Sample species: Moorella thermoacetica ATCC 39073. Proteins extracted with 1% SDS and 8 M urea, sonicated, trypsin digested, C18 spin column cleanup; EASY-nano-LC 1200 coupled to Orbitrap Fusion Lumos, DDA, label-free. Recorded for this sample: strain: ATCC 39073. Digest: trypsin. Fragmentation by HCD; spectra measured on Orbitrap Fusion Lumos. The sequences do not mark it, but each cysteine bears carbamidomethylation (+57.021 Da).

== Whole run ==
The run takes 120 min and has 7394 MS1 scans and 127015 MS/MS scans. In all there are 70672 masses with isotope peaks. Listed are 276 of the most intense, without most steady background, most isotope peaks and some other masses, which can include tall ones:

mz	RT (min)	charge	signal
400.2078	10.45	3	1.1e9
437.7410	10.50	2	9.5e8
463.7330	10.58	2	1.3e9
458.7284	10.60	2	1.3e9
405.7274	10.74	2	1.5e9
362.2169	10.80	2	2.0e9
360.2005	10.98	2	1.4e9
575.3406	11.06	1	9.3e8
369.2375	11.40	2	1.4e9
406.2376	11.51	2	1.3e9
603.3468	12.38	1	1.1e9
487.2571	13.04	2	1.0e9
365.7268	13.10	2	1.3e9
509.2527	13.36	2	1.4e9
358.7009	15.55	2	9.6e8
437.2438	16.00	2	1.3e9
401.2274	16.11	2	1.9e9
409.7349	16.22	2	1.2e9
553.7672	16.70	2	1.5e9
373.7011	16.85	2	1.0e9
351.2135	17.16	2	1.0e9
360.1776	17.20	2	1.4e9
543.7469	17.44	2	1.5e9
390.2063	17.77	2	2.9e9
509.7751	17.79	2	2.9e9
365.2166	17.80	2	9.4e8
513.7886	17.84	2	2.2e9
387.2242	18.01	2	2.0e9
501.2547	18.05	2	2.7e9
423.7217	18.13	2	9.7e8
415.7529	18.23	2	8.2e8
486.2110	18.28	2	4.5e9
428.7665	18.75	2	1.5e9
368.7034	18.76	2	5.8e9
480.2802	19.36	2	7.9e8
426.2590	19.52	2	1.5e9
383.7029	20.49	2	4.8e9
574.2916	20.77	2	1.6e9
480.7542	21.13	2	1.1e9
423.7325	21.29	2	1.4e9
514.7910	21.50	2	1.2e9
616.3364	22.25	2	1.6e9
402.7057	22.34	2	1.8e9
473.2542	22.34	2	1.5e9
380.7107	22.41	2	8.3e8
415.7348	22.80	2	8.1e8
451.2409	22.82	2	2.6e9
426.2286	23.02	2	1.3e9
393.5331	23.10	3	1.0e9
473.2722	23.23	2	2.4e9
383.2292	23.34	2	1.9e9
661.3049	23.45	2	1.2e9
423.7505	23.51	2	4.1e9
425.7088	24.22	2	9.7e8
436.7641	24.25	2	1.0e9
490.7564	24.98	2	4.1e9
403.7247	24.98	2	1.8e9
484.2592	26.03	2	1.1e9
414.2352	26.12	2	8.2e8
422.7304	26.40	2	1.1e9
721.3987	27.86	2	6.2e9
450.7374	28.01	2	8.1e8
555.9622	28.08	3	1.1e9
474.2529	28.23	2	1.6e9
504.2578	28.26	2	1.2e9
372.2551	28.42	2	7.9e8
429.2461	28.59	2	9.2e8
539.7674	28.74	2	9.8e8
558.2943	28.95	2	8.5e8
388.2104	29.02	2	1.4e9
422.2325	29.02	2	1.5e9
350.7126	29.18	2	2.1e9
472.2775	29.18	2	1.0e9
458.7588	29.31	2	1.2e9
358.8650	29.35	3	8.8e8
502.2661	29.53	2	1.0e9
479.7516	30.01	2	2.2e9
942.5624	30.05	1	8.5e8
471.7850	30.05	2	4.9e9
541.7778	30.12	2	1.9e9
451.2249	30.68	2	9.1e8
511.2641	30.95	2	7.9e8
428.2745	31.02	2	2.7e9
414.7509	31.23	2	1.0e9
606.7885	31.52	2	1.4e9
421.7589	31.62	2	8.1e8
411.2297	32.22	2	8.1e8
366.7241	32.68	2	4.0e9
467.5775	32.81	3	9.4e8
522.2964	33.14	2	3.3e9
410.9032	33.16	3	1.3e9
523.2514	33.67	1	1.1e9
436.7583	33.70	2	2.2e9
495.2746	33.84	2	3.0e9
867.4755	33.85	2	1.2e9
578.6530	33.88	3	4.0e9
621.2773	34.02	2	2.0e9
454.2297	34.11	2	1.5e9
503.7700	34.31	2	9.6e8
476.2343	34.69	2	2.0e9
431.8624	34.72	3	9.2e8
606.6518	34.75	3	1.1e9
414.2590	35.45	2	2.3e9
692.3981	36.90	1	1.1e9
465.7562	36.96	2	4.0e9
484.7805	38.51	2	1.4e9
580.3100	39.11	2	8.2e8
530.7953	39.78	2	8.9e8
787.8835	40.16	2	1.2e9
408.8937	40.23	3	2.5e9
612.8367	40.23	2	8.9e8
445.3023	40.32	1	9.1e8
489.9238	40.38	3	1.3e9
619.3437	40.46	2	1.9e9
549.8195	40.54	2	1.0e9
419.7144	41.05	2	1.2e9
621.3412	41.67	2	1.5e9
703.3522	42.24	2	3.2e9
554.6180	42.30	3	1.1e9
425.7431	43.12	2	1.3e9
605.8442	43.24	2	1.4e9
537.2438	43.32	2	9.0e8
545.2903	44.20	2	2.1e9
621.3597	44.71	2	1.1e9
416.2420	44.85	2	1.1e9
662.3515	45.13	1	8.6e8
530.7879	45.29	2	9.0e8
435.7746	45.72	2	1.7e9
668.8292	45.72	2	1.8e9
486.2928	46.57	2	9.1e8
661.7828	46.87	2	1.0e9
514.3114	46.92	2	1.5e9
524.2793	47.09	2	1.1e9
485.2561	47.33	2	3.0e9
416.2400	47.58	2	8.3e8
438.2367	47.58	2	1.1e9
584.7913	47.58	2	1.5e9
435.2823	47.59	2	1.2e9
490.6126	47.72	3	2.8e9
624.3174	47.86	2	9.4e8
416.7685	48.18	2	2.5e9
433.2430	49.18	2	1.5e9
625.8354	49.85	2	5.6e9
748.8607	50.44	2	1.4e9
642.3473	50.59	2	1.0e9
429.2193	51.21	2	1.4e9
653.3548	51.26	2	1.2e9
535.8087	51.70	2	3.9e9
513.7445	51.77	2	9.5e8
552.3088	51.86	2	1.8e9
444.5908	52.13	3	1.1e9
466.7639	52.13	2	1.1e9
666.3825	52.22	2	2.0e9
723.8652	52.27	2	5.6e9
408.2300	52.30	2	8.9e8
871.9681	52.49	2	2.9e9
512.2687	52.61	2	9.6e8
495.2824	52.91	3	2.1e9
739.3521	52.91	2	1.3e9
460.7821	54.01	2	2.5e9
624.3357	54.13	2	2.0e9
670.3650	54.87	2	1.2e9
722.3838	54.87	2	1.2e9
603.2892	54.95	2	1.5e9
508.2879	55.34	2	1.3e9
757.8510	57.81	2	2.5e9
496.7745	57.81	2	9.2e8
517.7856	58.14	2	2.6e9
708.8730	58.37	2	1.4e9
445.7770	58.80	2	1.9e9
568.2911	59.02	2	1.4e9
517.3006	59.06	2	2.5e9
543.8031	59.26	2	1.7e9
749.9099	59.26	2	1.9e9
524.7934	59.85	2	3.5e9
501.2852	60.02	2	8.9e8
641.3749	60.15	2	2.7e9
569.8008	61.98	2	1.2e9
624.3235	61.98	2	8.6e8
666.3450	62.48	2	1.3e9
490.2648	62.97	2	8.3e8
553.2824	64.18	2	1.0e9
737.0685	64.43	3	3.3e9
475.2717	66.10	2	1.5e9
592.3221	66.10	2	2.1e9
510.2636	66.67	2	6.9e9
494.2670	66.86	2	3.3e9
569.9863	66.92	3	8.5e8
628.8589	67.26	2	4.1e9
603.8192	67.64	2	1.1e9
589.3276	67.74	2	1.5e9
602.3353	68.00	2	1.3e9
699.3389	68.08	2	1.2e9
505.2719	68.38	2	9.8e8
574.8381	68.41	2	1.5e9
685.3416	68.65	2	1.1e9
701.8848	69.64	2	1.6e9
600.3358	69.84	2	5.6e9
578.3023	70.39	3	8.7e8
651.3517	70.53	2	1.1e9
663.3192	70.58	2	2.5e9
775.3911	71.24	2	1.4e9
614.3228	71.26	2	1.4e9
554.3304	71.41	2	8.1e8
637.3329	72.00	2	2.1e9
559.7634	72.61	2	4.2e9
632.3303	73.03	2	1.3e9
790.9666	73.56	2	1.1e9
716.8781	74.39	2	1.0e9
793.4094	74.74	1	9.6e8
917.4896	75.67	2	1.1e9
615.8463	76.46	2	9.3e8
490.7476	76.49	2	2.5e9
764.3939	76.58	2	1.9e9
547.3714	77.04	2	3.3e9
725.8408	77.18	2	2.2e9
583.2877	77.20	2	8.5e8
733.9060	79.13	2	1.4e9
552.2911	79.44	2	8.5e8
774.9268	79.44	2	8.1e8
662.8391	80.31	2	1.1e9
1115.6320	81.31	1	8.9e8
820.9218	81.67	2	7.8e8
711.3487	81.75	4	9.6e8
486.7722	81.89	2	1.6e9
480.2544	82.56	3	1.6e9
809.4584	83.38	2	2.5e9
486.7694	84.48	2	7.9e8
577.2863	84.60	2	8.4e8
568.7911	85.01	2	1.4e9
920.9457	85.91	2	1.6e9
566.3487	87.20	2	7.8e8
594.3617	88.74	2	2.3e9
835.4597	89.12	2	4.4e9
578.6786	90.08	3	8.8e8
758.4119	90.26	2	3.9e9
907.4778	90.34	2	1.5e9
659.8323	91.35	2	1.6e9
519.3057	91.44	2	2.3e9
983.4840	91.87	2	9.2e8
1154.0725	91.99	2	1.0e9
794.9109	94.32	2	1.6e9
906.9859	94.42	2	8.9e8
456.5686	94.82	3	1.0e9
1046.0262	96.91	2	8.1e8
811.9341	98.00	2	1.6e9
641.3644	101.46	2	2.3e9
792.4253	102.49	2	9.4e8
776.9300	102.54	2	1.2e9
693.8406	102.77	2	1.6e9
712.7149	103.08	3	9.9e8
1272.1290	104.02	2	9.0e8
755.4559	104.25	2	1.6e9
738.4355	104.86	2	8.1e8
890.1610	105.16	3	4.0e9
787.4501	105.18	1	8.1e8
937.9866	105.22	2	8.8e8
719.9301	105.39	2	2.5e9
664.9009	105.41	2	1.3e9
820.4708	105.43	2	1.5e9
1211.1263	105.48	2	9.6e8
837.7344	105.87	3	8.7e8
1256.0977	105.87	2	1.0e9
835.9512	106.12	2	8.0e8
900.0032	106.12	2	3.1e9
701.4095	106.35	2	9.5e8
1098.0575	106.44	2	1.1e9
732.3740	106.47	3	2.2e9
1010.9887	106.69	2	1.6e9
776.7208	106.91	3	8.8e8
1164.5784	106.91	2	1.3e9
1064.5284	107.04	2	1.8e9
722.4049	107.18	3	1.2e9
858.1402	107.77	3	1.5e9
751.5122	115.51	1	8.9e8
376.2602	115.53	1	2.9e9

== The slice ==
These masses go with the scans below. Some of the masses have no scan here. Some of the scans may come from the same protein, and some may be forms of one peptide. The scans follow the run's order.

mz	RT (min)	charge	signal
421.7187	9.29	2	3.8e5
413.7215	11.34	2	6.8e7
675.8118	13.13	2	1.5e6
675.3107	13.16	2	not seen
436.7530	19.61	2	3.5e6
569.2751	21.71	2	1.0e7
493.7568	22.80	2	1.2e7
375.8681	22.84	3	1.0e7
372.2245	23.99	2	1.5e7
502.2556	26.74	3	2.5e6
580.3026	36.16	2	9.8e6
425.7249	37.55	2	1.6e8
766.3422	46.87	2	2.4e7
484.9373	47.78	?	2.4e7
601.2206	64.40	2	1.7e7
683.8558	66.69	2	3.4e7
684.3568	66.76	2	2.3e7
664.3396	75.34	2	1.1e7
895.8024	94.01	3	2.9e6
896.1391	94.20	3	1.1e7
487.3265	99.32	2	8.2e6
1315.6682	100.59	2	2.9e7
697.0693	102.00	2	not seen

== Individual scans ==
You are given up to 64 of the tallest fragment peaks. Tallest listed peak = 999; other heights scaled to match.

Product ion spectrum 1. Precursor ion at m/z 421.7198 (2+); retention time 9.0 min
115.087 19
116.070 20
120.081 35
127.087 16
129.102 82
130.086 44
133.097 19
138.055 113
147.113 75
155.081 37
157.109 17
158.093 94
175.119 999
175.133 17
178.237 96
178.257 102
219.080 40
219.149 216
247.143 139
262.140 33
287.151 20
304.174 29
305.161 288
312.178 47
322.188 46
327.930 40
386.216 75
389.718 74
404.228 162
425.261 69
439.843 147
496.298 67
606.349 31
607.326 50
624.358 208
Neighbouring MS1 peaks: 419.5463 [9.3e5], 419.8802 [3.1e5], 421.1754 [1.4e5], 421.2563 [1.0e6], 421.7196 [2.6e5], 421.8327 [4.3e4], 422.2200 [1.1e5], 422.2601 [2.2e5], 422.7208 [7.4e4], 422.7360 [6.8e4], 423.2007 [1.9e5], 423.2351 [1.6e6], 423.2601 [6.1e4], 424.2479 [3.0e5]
Sequence: AM[+15.9949]QALHR, probability 99%
Explained peaks: 175.119 (y1 +R), 312.178 (y2 +H), 425.261 (y3 +L), 496.298 (y4 +A), 624.358 (y5 +Q), 219.080 (b2 +AM[+15.9949]), 157.109 (y1-H2O), 158.093 (y1-NH3), 607.326 (y5-NH3), 155.081 (b2-CH4SO), 389.718 (p-CH4SO^2), 322.188 (internal ALH)

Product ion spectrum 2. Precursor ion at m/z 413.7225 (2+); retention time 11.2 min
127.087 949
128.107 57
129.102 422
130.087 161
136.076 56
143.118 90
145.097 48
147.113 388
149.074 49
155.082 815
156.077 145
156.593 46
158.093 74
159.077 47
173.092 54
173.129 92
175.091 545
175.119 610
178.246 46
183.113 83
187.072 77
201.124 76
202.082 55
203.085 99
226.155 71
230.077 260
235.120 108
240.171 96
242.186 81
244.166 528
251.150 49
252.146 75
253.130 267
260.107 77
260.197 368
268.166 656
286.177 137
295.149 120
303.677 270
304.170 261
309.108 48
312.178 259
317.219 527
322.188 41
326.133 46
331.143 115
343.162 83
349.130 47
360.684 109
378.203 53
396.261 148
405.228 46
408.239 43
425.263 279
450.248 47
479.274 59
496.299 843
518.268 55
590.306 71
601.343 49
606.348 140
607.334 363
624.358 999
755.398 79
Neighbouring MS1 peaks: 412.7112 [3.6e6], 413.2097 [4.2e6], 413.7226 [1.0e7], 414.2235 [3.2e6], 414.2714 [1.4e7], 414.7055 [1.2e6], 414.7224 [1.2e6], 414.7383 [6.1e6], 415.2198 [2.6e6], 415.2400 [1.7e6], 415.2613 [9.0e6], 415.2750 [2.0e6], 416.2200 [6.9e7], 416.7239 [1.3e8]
Against scan 1, the neutral mass is about 15.99 Da lighter. The peaks in common include scan 1's y1, y2, y3, y4 and y5. Moved by the same mass: that scan's b2 to 203.085.
Sequence: AMQALHR, probability 99%
Explained peaks: 175.119 (y1 +R), 312.178 (y2 +H), 425.263 (y3 +L), 496.299 (y4 +A), 624.358 (y5 +Q), 755.398 (y6 +M), 378.203 (y6^2), 203.085 (b2 +AM), 331.143 (b3 +Q), 158.093 (y1-NH3), 295.149 (y2-NH3), 408.239 (y3-NH3), 479.274 (y4-NH3), 607.334 (y5-NH3), 304.170 (y5-NH3^2), 175.091 (a2), 322.188 (internal ALH), 450.248 (internal QALH)

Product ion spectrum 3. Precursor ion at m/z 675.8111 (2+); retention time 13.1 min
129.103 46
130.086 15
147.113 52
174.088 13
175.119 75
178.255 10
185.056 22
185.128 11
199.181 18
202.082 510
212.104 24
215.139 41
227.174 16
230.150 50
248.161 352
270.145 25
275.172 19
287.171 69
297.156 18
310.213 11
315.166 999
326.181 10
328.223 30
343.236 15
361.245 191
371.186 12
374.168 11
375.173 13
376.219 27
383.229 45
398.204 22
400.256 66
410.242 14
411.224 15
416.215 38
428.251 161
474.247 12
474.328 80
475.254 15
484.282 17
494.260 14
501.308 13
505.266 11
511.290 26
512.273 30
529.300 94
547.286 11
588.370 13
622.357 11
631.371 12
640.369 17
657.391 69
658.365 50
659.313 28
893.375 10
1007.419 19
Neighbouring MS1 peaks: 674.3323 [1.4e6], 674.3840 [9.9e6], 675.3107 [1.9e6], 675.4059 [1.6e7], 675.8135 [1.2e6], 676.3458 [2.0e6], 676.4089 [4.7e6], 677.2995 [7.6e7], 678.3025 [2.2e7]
Sequence: ASALNDCASQGQK isolated at M+1, probability 60%
Explained peaks: 147.113 (y1 +K), 275.172 (y2 +Q), 547.286 (y5 +SQG), 893.375 (y8 +DCA), 1007.419 (y9 +N), 129.103 (y1-H2O), 130.086 (y1-NH3), 315.166 (y3-NH3), 212.104 (b3-H2O)

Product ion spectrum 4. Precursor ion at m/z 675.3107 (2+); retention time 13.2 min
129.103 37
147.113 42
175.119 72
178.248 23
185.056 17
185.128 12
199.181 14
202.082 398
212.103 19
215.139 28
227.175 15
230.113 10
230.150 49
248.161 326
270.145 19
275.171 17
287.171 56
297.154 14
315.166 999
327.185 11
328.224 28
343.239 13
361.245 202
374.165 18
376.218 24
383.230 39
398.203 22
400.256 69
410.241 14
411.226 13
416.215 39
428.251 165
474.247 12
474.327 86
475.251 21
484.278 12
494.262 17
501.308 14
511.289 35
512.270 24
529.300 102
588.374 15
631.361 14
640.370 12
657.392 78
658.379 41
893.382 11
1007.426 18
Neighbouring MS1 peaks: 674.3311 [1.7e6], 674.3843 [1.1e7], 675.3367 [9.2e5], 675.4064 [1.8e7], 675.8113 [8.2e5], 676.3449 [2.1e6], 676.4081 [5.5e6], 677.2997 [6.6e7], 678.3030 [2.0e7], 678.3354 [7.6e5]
Sequence: ASALNDCASQGQK, probability 90%
Explained peaks: 147.113 (y1 +K), 275.171 (y2 +Q), 893.382 (y8), 1007.426 (y9 +N), 230.113 (b3 +ASA), 129.103 (y1-H2O), 315.166 (y3-NH3), 212.103 (b3-H2O)

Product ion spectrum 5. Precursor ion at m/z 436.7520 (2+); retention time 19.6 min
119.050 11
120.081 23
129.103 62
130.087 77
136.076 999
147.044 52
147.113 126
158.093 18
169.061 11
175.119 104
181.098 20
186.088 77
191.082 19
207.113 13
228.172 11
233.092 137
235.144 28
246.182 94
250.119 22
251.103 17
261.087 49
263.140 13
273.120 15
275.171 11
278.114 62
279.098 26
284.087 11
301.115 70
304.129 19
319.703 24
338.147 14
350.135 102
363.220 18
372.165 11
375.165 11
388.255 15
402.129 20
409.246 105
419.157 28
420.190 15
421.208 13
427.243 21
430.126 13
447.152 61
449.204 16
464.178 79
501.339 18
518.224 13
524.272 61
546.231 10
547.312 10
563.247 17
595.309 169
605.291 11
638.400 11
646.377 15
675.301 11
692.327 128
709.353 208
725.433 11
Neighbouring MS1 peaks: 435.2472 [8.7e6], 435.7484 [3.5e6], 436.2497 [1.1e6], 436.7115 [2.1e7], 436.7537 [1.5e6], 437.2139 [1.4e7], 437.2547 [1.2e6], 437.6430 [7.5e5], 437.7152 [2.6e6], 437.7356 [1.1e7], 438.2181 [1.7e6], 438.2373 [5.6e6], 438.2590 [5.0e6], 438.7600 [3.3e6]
Sequence: FSHLLGAK, probability 90%
Explained peaks: 147.113 (y1 +K), 275.171 (y3 +GA), 388.255 (y4 +L), 501.339 (y5 +L), 638.400 (y6 +H), 319.703 (y6^2), 725.433 (y7 +S), 363.220 (y7^2), 372.165 (b3 +FSH), 129.103 (y1-H2O), 130.087 (y1-NH3), 207.113 (a2), 120.081 (immonium F)
Looks chimeric with: YNADYVK [z=2] - 246.182 (y2), 278.114 (b2), 409.246 (y3), 464.178 (b4), 524.272 (y4), 595.309 (y5), 709.353 (y6)

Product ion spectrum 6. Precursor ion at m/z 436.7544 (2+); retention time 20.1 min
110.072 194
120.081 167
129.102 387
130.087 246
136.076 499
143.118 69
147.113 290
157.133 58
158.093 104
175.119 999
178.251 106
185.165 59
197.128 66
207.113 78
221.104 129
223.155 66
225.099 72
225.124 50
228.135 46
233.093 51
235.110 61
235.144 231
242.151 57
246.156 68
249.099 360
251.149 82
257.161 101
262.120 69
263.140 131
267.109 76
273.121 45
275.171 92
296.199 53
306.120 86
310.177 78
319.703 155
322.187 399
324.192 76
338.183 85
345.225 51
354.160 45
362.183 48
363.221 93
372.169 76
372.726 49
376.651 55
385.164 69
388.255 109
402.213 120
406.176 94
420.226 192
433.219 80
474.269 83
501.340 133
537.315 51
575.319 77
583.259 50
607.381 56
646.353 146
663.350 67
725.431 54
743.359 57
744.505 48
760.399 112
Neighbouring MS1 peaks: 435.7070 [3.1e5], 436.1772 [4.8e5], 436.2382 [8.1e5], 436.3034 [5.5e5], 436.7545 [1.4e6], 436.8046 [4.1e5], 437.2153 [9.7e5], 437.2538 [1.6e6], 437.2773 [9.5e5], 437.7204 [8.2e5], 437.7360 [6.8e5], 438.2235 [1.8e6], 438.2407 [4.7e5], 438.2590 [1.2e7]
Same precursor as scan 5 and at about the same time. Recurring here: that scan's b3, y1, y3, y4, y5, y6^2, y7 and y7^2.
Sequence: FSHLLGAK, probability 99%
Explained peaks: 147.113 (y1 +K), 275.171 (y3 +GA), 388.255 (y4 +L), 501.340 (y5 +L), 319.703 (y6^2 +H), 725.431 (y7 +S), 363.221 (y7^2), 235.110 (b2 +FS), 372.169 (b3 +H), 129.102 (y1-H2O), 130.087 (y1-NH3), 257.161 (y3-H2O), 354.160 (b3-H2O), 207.113 (a2), 242.151 (internal LGA), 338.183 (internal SHL), 110.072 (immonium H), 120.081 (immonium F)

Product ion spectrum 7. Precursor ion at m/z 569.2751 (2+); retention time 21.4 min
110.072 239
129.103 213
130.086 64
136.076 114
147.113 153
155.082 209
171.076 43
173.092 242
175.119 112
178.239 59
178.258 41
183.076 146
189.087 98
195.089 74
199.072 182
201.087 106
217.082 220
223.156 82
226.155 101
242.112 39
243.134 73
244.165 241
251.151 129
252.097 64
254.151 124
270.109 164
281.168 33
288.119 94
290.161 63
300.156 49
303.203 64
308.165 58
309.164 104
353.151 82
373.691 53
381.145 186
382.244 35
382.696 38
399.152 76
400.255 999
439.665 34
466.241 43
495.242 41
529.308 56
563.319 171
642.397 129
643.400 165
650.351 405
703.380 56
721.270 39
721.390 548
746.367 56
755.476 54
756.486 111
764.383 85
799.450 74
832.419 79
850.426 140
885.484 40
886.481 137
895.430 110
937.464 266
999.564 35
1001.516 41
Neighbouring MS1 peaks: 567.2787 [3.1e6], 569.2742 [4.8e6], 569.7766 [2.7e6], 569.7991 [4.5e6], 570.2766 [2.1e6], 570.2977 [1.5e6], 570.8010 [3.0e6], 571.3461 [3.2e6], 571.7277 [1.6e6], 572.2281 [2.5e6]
Sequence: EASEASYPGVK, probability 99%
Explained peaks: 147.113 (y1 +K), 303.203 (y3 +GV), 400.255 (y4 +P), 563.319 (y5 +Y), 650.351 (y6 +S), 721.390 (y7 +A), 850.426 (y8 +E), 937.464 (y9 +S), 201.087 (b2 +EA), 288.119 (b3 +S), 129.103 (y1-H2O), 130.086 (y1-NH3), 382.244 (y4-H2O), 703.380 (y7-H2O), 832.419 (y8-H2O), 183.076 (b2-H2O), 270.109 (b3-H2O), 399.152 (b4-H2O), 173.092 (a2), 155.082 (internal PG), 189.087 (internal SE-CO), 199.072 (internal SE-H2O), 217.082 (internal SE), 254.151 (internal PGV), 136.076 (immonium Y)

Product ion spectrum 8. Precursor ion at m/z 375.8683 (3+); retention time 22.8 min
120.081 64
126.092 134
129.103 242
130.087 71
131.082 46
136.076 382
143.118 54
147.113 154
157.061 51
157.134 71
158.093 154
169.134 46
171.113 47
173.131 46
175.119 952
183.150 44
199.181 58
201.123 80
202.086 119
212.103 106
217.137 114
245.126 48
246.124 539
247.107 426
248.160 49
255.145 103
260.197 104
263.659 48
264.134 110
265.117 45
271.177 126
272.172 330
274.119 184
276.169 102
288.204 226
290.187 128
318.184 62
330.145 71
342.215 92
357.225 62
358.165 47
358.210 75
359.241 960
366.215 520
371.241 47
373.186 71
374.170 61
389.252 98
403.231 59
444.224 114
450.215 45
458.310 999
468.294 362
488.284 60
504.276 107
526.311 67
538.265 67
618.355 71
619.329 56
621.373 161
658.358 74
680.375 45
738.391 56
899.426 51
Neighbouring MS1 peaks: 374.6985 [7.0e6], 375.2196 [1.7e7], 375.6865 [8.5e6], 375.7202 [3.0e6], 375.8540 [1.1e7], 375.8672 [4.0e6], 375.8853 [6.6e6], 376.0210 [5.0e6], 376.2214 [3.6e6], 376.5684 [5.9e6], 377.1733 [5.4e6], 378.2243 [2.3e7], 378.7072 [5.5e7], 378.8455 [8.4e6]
Sequence: IIDEEHLTR, probability 99%
Explained peaks: 175.119 (y1 +R), 276.169 (y2 +T), 389.252 (y3 +L), 526.311 (y4 +H), 263.659 (y4^2), 899.426 (y7 +DEE), 450.215 (y7^2), 158.093 (y1-NH3), 371.241 (y3-H2O), 255.145 (y4-NH3^2), 199.181 (a2)

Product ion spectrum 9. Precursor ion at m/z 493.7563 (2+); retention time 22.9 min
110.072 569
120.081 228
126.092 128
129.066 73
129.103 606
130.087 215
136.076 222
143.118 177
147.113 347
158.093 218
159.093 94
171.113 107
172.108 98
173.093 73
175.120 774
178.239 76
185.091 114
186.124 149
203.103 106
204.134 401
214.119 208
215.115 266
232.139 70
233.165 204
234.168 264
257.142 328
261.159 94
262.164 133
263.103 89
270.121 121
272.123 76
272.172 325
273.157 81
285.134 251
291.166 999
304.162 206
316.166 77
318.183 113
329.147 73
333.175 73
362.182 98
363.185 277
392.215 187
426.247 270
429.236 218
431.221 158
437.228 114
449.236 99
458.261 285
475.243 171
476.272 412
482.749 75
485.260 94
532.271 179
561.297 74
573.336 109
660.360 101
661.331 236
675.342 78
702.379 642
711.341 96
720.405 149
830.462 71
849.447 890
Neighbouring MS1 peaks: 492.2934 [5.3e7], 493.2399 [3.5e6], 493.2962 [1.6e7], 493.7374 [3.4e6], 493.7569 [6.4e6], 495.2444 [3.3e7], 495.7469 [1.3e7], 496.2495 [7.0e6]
Sequence: HFK[+42.0106]LDRE, probability 90%
Explained peaks: 304.162 (y2 +RE), 532.271 (y4 +LD), 702.379 (y5 +K[+42.0106]), 849.447 (y6 +F), 285.134 (b2 +HF), 437.228 (b3-H2O), 333.175 (b5-H2O^2), 257.142 (a2), 110.072 (immonium H), 120.081 (immonium F), 126.092 (immonium K(ac)-NH3), 143.118 (immonium K(ac))

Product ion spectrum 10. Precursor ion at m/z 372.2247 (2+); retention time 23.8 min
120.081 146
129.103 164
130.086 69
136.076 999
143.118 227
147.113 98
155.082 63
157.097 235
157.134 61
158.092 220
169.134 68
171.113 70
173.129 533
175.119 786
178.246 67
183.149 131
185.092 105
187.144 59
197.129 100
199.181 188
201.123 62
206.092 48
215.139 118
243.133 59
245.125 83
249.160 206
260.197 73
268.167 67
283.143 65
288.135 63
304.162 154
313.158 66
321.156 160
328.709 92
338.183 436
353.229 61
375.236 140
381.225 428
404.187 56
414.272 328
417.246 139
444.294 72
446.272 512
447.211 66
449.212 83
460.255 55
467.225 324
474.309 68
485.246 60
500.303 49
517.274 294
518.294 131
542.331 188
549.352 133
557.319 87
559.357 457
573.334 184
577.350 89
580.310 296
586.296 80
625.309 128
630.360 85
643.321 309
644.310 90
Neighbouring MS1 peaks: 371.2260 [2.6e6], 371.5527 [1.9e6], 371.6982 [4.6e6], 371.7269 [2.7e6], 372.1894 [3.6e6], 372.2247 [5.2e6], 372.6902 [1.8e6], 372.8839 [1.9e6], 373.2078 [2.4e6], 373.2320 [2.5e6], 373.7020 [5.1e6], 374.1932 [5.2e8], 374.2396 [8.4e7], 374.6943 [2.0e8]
Sequence: SPLALSR, probability 99%
Explained peaks: 175.119 (y1 +R), 375.236 (y3 +LS), 446.272 (y4 +A), 559.357 (y5 +L), 328.709 (y6^2 +P), 185.092 (b2 +SP), 158.092 (y1-NH3), 245.125 (y2-NH3), 542.331 (y5-NH3), 157.097 (a2)

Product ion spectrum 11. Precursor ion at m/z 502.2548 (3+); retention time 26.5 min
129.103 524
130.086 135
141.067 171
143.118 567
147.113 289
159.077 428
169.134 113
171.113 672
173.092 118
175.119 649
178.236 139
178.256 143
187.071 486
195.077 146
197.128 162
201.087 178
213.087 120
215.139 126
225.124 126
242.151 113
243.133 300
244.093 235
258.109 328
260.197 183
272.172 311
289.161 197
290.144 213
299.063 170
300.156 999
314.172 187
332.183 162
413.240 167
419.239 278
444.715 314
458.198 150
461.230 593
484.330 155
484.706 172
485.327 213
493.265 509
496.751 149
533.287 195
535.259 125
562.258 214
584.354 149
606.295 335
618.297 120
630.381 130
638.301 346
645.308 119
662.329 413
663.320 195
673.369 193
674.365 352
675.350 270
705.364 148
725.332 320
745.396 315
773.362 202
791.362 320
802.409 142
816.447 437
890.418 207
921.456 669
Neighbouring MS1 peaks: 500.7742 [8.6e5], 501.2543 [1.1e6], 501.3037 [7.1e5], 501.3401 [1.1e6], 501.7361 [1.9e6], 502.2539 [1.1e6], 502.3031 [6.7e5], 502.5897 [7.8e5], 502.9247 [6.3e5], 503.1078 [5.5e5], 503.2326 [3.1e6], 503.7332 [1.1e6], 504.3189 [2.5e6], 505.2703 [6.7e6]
Sequence: GVLGGEAPVSPHN[+0.9840]GGR, probability 80%
Explained peaks: 175.119 (y1 +R), 289.161 (y3 +GG), 638.301 (y6 +PHN[+0.9840]), 725.332 (y7 +S), 921.456 (y9 +PV), 461.230 (y9^2), 496.751 (y10^2 +A), 618.297 (y13^2 +GGE), 129.103 (a2), 244.093 (internal GGE), 258.109 (internal GEA)

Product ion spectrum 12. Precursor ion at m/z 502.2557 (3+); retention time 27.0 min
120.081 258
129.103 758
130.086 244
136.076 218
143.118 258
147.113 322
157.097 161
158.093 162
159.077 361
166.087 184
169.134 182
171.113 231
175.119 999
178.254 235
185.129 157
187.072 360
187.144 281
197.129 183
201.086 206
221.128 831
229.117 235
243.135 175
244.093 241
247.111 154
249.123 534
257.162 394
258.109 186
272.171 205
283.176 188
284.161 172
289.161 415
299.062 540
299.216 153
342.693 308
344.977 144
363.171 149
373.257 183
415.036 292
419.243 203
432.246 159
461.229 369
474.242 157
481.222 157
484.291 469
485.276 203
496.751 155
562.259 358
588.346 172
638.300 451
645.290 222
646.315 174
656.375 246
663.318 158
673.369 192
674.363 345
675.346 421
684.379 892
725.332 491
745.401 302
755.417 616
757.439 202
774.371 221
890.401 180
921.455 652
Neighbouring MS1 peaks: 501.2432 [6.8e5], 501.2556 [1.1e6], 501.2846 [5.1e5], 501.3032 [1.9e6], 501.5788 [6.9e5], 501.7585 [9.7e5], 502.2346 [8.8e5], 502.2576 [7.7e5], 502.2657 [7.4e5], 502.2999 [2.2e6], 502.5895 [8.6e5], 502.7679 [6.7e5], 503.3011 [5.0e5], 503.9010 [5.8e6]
Sequence: GVLGGEAPVSPHN[+0.9840]GGR, probability 90%
Explained peaks: 175.119 (y1 +R), 289.161 (y3 +GG), 638.300 (y6 +PHN[+0.9840]), 725.332 (y7 +S), 363.171 (y7^2), 921.455 (y9 +PV), 461.229 (y9^2), 496.751 (y10^2 +A), 157.097 (b2 +GV), 158.093 (y1-NH3), 129.103 (a2), 244.093 (internal GGE), 258.109 (internal GEA), 284.161 (internal PVS)

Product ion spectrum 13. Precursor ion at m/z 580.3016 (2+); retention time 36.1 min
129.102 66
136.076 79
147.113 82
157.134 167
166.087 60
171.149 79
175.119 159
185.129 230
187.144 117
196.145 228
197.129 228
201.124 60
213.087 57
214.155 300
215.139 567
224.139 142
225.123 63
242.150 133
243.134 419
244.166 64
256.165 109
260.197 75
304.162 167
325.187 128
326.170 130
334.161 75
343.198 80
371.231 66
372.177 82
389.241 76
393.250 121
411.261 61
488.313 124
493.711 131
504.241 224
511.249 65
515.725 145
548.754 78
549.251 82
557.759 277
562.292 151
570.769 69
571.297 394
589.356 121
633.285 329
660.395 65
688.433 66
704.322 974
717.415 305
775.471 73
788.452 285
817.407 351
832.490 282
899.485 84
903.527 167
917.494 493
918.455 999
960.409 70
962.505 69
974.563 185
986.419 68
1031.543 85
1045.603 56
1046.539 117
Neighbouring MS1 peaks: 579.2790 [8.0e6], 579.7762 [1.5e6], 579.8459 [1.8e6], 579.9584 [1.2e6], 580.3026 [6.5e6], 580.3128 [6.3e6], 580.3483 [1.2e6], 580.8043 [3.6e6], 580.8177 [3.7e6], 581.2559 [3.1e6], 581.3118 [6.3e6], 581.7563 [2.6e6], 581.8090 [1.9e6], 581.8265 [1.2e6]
Sequence: QLTIAEAEER, probability 99%
Explained peaks: 175.119 (y1 +R), 304.162 (y2 +E), 504.241 (y4 +AE), 633.285 (y5 +E), 704.322 (y6 +A), 817.407 (y7 +I), 918.455 (y8 +T), 1031.543 (y9 +L), 242.150 (b2 +QL), 343.198 (b3 +T), 224.139 (b2-H2O), 225.123 (b2-NH3), 325.187 (b3-H2O), 326.170 (b3-NH3), 214.155 (a2), 571.297 (p-H2O^2), 157.134 (internal IA-CO), 185.129 (internal IA), 187.144 (internal LT-CO), 197.129 (internal LT-H2O), 215.139 (internal LT)
Looks chimeric with: LEEAGATVEIK [z=2] - 147.113 (y1), 243.134 (b2), 260.197 (y2), 372.177 (b3), 389.241 (y3), 589.356 (y5), 660.395 (y6), 717.415 (y7), 788.452 (y8), 917.494 (y9), 1046.539 (y10)

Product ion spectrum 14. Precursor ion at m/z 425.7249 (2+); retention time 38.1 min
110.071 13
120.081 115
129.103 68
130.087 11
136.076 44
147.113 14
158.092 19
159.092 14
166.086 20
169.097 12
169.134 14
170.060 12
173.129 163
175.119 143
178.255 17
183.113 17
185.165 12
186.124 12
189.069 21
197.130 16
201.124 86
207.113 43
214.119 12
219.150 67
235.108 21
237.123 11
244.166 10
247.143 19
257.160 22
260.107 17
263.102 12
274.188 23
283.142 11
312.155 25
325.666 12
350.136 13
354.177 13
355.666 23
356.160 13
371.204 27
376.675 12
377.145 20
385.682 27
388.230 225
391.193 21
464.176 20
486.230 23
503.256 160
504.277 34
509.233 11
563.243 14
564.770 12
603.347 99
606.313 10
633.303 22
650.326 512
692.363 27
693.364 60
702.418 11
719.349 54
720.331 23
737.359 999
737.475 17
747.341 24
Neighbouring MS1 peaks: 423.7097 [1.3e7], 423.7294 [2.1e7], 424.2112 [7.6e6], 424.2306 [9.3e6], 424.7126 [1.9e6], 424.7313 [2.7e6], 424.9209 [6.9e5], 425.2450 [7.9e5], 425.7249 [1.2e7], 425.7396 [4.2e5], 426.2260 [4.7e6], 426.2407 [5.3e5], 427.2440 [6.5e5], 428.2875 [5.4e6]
Sequence: no reliable match

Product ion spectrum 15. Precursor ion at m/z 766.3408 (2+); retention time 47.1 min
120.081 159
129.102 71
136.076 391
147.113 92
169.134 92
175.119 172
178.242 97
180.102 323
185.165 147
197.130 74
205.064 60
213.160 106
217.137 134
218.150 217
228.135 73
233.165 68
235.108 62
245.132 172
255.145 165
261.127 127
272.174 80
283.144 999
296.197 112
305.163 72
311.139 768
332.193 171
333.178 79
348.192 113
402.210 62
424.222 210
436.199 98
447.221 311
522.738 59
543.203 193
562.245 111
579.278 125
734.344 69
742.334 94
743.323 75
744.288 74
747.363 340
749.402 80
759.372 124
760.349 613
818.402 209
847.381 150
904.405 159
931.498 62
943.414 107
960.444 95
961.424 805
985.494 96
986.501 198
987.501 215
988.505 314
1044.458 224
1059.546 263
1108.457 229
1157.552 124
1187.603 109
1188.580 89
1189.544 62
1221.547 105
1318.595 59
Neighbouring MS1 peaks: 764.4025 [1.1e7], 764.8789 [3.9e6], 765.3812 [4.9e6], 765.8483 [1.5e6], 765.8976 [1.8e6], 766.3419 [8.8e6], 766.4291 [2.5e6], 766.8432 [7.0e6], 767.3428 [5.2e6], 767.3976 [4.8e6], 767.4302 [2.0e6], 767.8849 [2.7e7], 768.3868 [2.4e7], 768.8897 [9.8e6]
Sequence: no reliable match
Seems to contain ions of: LMVQAGLAPSTSEAR [z=2] - 175.119 (y1), 245.132 (b2), 747.363 (y7), 818.402 (y8), 988.505 (y10), 1059.546 (y11), 1187.603 (y12)

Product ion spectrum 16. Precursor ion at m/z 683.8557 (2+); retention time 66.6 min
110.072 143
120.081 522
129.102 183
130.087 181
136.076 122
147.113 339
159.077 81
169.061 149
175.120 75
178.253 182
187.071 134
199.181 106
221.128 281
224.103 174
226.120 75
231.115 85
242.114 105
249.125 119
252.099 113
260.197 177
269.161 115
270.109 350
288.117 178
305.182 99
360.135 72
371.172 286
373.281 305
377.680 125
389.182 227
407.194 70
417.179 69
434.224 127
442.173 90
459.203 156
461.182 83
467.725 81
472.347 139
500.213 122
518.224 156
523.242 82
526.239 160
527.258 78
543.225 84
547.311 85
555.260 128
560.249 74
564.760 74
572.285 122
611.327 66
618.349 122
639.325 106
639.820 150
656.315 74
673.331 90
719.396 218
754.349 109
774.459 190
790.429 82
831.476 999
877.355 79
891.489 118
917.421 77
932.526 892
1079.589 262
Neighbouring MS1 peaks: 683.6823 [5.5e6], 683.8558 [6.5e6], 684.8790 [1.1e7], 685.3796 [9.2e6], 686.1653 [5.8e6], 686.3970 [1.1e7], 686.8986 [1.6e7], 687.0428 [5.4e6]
Sequence: EGTFTGGNMVLIK, probability 99%
Explained peaks: 147.113 (y1 +K), 260.197 (y2 +I), 373.281 (y3 +L), 472.347 (y4 +V), 774.459 (y7 +GNM), 831.476 (y8 +G), 932.526 (y9 +T), 1079.589 (y10 +F), 187.071 (b2 +EG), 288.117 (b3 +T), 129.102 (y1-H2O), 130.087 (y1-NH3), 169.061 (b2-H2O), 270.109 (b3-H2O), 417.179 (b4-H2O), 518.224 (b5-H2O), 877.355 (b9-H2O), 159.077 (a2), 221.128 (internal TF-CO), 231.115 (internal MV), 249.125 (internal TF), 360.135 (internal GGNM), 407.194 (internal GTFT), 120.081 (immonium F)
Looks chimeric with: IPGAYHIDYQTATAIESAK [z=3] - 305.182 (y3), 434.224 (y4), 547.311 (y5), 618.349 (y6), 639.325 (b6), 719.396 (y7), 790.429 (y8)

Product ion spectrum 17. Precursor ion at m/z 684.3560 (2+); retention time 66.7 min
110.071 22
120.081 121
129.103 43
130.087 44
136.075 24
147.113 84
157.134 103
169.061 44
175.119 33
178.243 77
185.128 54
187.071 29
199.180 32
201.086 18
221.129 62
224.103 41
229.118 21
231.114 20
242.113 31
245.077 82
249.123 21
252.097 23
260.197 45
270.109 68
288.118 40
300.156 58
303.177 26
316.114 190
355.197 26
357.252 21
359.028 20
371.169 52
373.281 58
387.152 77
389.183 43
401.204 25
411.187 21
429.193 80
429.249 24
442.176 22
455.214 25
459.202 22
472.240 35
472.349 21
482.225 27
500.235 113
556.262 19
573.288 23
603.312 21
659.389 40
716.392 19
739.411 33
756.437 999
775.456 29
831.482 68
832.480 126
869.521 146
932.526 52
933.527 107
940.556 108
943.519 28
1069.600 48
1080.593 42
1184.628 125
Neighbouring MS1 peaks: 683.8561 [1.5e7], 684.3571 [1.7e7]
Sequence: EGTFTGGNMVLIK isolated at M+1, probability 99%
Explained peaks: 147.113 (y1 +K), 260.197 (y2 +I), 373.281 (y3 +L), 472.349 (y4 +V), 831.482 (y8), 932.526 (y9 +T), 187.071 (b2 +EG), 288.118 (b3 +T), 129.103 (y1-H2O), 130.087 (y1-NH3), 169.061 (b2-H2O), 270.109 (b3-H2O), 120.081 (immonium F), 832.480 (y8 13C), 933.527 (y9 13C)

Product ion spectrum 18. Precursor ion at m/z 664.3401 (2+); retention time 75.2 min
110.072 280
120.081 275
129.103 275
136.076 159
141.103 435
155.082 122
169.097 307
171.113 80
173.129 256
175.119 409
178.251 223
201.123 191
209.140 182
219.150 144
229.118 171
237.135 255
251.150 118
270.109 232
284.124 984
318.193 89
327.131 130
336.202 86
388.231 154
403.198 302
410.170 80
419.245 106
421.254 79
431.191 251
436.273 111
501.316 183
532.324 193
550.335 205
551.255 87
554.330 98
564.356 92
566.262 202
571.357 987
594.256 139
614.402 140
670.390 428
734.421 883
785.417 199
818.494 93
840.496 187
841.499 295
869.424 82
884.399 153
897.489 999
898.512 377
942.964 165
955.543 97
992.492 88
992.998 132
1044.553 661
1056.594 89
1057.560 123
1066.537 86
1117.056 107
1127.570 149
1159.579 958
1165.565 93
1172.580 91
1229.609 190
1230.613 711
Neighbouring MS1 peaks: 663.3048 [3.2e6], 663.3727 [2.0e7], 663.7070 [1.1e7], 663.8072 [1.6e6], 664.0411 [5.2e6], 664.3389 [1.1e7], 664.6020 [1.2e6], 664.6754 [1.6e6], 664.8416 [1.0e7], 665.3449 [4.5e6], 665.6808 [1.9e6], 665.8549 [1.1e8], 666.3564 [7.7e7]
Sequence: PADFYYPIVSR, probability 99%
Explained peaks: 175.119 (y1 +R), 571.357 (y5), 734.421 (y6 +Y), 897.489 (y7 +Y), 1044.553 (y8 +F), 1159.579 (y9 +D), 1230.613 (y10 +A), 169.097 (b2 +PA), 284.124 (b3 +D), 431.191 (b4 +F), 594.256 (b5 +Y), 554.330 (y5-NH3), 141.103 (a2), 403.198 (a4), 566.262 (a5), 327.131 (internal YY), 120.081 (immonium F), 136.076 (immonium Y)

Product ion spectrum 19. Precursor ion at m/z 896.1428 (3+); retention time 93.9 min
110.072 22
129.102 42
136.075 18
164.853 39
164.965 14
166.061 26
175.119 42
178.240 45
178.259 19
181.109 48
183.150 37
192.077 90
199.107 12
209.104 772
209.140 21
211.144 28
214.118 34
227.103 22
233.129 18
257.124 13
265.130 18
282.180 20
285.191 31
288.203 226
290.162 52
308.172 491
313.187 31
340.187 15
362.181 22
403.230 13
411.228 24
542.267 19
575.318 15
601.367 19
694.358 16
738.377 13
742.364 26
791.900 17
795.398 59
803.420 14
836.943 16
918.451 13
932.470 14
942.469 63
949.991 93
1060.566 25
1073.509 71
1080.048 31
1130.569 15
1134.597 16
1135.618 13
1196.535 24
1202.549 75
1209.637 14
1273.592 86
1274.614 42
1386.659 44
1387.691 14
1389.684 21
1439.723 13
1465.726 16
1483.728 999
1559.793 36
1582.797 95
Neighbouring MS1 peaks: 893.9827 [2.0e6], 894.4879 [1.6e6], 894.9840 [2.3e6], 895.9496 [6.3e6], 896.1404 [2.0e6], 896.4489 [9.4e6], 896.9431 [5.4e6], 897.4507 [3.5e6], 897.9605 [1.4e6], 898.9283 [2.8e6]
Sequence: GVGVITPYPEIGIDVDKESDLELAR isolated at M+1, probability 90%
Explained peaks: 175.119 (y1 +R), 601.367 (y5), 803.420 (y7 +SD), 932.470 (y8 +E), 1060.566 (y9 +K), 1389.684 (y12 +DVD), 1559.793 (y14 +GI), 836.943 (y15^2 +I), 949.991 (y17^2 +PE), 1080.048 (y19^2 +PY), 1130.569 (y20^2 +T), 214.118 (b3 +GVG), 313.187 (b4 +V), 129.102 (a2), 285.191 (a4), 136.075 (immonium Y)

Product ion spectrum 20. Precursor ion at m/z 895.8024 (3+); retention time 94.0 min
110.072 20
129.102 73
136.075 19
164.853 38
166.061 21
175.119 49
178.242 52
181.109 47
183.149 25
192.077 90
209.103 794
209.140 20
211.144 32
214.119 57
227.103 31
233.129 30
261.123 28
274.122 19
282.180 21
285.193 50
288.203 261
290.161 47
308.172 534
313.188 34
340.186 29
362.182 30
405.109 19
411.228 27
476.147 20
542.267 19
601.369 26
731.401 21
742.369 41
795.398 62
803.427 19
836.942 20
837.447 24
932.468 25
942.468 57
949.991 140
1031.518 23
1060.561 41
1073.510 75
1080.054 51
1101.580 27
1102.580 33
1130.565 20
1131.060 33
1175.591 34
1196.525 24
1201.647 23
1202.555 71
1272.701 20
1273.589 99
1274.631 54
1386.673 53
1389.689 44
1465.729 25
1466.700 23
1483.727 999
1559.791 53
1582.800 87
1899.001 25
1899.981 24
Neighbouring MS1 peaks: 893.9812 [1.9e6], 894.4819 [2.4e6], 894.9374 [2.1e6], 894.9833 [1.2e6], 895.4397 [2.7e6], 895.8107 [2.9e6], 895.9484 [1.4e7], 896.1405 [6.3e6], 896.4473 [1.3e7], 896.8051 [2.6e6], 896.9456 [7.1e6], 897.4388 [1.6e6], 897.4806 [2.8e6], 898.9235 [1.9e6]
Sequence: GVGVITPYPEIGIDVDKESDLELAR, probability 98%
Explained peaks: 175.119 (y1 +R), 601.369 (y5), 803.427 (y7 +SD), 932.468 (y8 +E), 1060.561 (y9 +K), 1175.591 (y10 +D), 1389.689 (y12 +DV), 1559.791 (y14 +GI), 836.942 (y15^2 +I), 949.991 (y17^2 +PE), 1031.518 (y18^2 +Y), 1080.054 (y19^2 +P), 1130.565 (y20^2 +T), 214.119 (b3 +GVG), 313.188 (b4 +V), 129.102 (a2), 285.193 (a4), 136.075 (immonium Y), 837.447 (y15^2 13C), 1131.060 (y20^2 13C)

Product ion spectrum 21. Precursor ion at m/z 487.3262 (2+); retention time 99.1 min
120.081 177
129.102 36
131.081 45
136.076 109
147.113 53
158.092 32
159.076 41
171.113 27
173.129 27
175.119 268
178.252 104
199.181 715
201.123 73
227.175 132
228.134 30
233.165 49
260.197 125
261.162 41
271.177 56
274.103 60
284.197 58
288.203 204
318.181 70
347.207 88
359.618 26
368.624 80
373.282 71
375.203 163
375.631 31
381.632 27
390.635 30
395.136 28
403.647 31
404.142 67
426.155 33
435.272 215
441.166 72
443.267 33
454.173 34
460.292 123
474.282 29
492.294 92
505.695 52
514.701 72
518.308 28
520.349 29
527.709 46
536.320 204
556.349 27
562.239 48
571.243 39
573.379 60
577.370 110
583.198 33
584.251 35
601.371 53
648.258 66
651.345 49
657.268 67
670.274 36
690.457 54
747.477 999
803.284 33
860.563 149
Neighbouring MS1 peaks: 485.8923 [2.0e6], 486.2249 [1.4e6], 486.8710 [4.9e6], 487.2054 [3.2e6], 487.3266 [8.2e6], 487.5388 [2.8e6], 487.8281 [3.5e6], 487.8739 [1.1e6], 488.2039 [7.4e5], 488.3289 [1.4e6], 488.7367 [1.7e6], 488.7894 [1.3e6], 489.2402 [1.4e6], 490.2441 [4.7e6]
Sequence: LIGLGFILK, probability 99%
Explained peaks: 147.113 (y1 +K), 260.197 (y2 +L), 373.282 (y3 +I), 520.349 (y4 +F), 577.370 (y5 +G), 690.457 (y6 +L), 747.477 (y7 +G), 860.563 (y8 +I), 227.175 (b2 +LI), 284.197 (b3 +G), 601.371 (b6 +LGF), 129.102 (y1-H2O), 199.181 (a2), 573.379 (a6), 171.113 (internal IG), 228.134 (internal GLG), 233.165 (internal FI-CO), 261.162 (internal FI), 318.181 (internal LGF), 375.203 (internal GLGF), 120.081 (immonium F)

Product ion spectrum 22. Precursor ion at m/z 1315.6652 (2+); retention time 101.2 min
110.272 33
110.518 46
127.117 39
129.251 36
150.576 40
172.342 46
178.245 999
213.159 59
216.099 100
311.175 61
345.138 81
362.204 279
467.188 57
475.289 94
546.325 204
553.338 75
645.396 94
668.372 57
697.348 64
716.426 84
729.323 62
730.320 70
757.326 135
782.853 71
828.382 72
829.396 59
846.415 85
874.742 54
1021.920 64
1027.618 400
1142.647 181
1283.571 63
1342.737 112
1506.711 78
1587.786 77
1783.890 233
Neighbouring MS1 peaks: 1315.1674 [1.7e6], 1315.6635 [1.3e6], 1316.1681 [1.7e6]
Sequence: not identified
Seems to contain ions of: LVSQETGMPVNMAEDPLTAVAIGTGK [z=2] - 213.159 (b2), 362.204 (y4), 475.289 (y5), 546.325 (y6), 645.396 (y7), 716.426 (y8), 1027.618 (y11), 1142.647 (y12)

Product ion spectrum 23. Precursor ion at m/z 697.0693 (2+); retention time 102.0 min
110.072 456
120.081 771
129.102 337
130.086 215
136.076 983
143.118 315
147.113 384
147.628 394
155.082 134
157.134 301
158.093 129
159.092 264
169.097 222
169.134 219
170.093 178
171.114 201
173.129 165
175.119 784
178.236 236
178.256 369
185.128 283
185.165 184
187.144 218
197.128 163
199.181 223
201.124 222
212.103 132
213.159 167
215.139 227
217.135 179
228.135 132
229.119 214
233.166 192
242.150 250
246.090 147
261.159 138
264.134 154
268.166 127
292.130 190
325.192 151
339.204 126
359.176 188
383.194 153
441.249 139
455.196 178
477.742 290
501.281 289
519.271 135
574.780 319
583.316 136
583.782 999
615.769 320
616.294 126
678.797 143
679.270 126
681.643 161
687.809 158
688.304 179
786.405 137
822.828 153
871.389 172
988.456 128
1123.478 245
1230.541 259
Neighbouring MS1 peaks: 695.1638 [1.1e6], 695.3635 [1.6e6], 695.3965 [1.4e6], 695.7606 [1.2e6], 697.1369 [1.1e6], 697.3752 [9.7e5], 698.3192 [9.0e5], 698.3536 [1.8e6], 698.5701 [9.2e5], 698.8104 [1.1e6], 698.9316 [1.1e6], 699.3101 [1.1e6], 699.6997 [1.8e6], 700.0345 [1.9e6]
Sequence: unknown

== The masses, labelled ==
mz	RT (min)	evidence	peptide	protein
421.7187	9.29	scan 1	AM[+15.9949]QALHR	Aspartokinase (Q2RIX2)
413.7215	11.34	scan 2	AMQALHR	Aspartokinase (Q2RIX2)
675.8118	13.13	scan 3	ASALNDCASQGQK isolated at M+1 (uncertain)	MobA-like NTP transferase domain-containing protein (Q2RMC6), if the peptide is right
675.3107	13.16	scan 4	ASALNDCASQGQK	MobA-like NTP transferase domain-containing protein (Q2RMC6)
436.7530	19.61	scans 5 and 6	FSHLLGAK	MobA-like NTP transferase domain-containing protein (Q2RMC6)
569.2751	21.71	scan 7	EASEASYPGVK	MobA-like NTP transferase domain-containing protein (Q2RMC6)
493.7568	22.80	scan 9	HFK[+42.0106]LDRE	Aspartokinase (Q2RIX2)
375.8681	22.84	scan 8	IIDEEHLTR	Aspartokinase (Q2RIX2)
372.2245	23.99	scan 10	SPLALSR	MobA-like NTP transferase domain-containing protein (Q2RMC6)
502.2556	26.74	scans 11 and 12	GVLGGEAPVSPHN[+0.9840]GGR	MobA-like NTP transferase domain-containing protein (Q2RMC6)
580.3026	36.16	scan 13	QLTIAEAEER	MobA-like NTP transferase domain-containing protein (Q2RMC6)
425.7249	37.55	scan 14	not assigned	-
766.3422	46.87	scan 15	not assigned	-
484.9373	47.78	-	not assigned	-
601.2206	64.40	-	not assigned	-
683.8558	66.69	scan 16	EGTFTGGNMVLIK	MobA-like NTP transferase domain-containing protein (Q2RMC6)
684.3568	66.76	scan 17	EGTFTGGNMVLIK isolated at M+1	MobA-like NTP transferase domain-containing protein (Q2RMC6)
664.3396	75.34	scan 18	PADFYYPIVSR	MobA-like NTP transferase domain-containing protein (Q2RMC6)
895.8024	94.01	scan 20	GVGVITPYPEIGIDVDKESDLELAR	MobA-like NTP transferase domain-containing protein (Q2RMC6)
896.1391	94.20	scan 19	GVGVITPYPEIGIDVDKESDLELAR isolated at M+1	MobA-like NTP transferase domain-containing protein (Q2RMC6)
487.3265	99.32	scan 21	LIGLGFILK	MobA-like NTP transferase domain-containing protein (Q2RMC6)
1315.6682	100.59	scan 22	not assigned	-
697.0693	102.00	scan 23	not assigned	-

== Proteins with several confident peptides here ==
- Scans 1, 2, 8 and 9: 3 peptides of Aspartokinase (Moth_1304, Q2RIX2). These scans cover residues 383-405 of its 405 residues.
- Scans 4, 5, 6, 7, 10, 12, 13, 16, 17, 18, 19, 20 and 21: 10 peptides of MobA-like NTP transferase domain-containing protein (Moth_0074, Q2RMC6). These scans cover residues 110-131, 139-164, 171-186 and 191-249 of its 250 residues. Scans 3 and 11 may belong here too.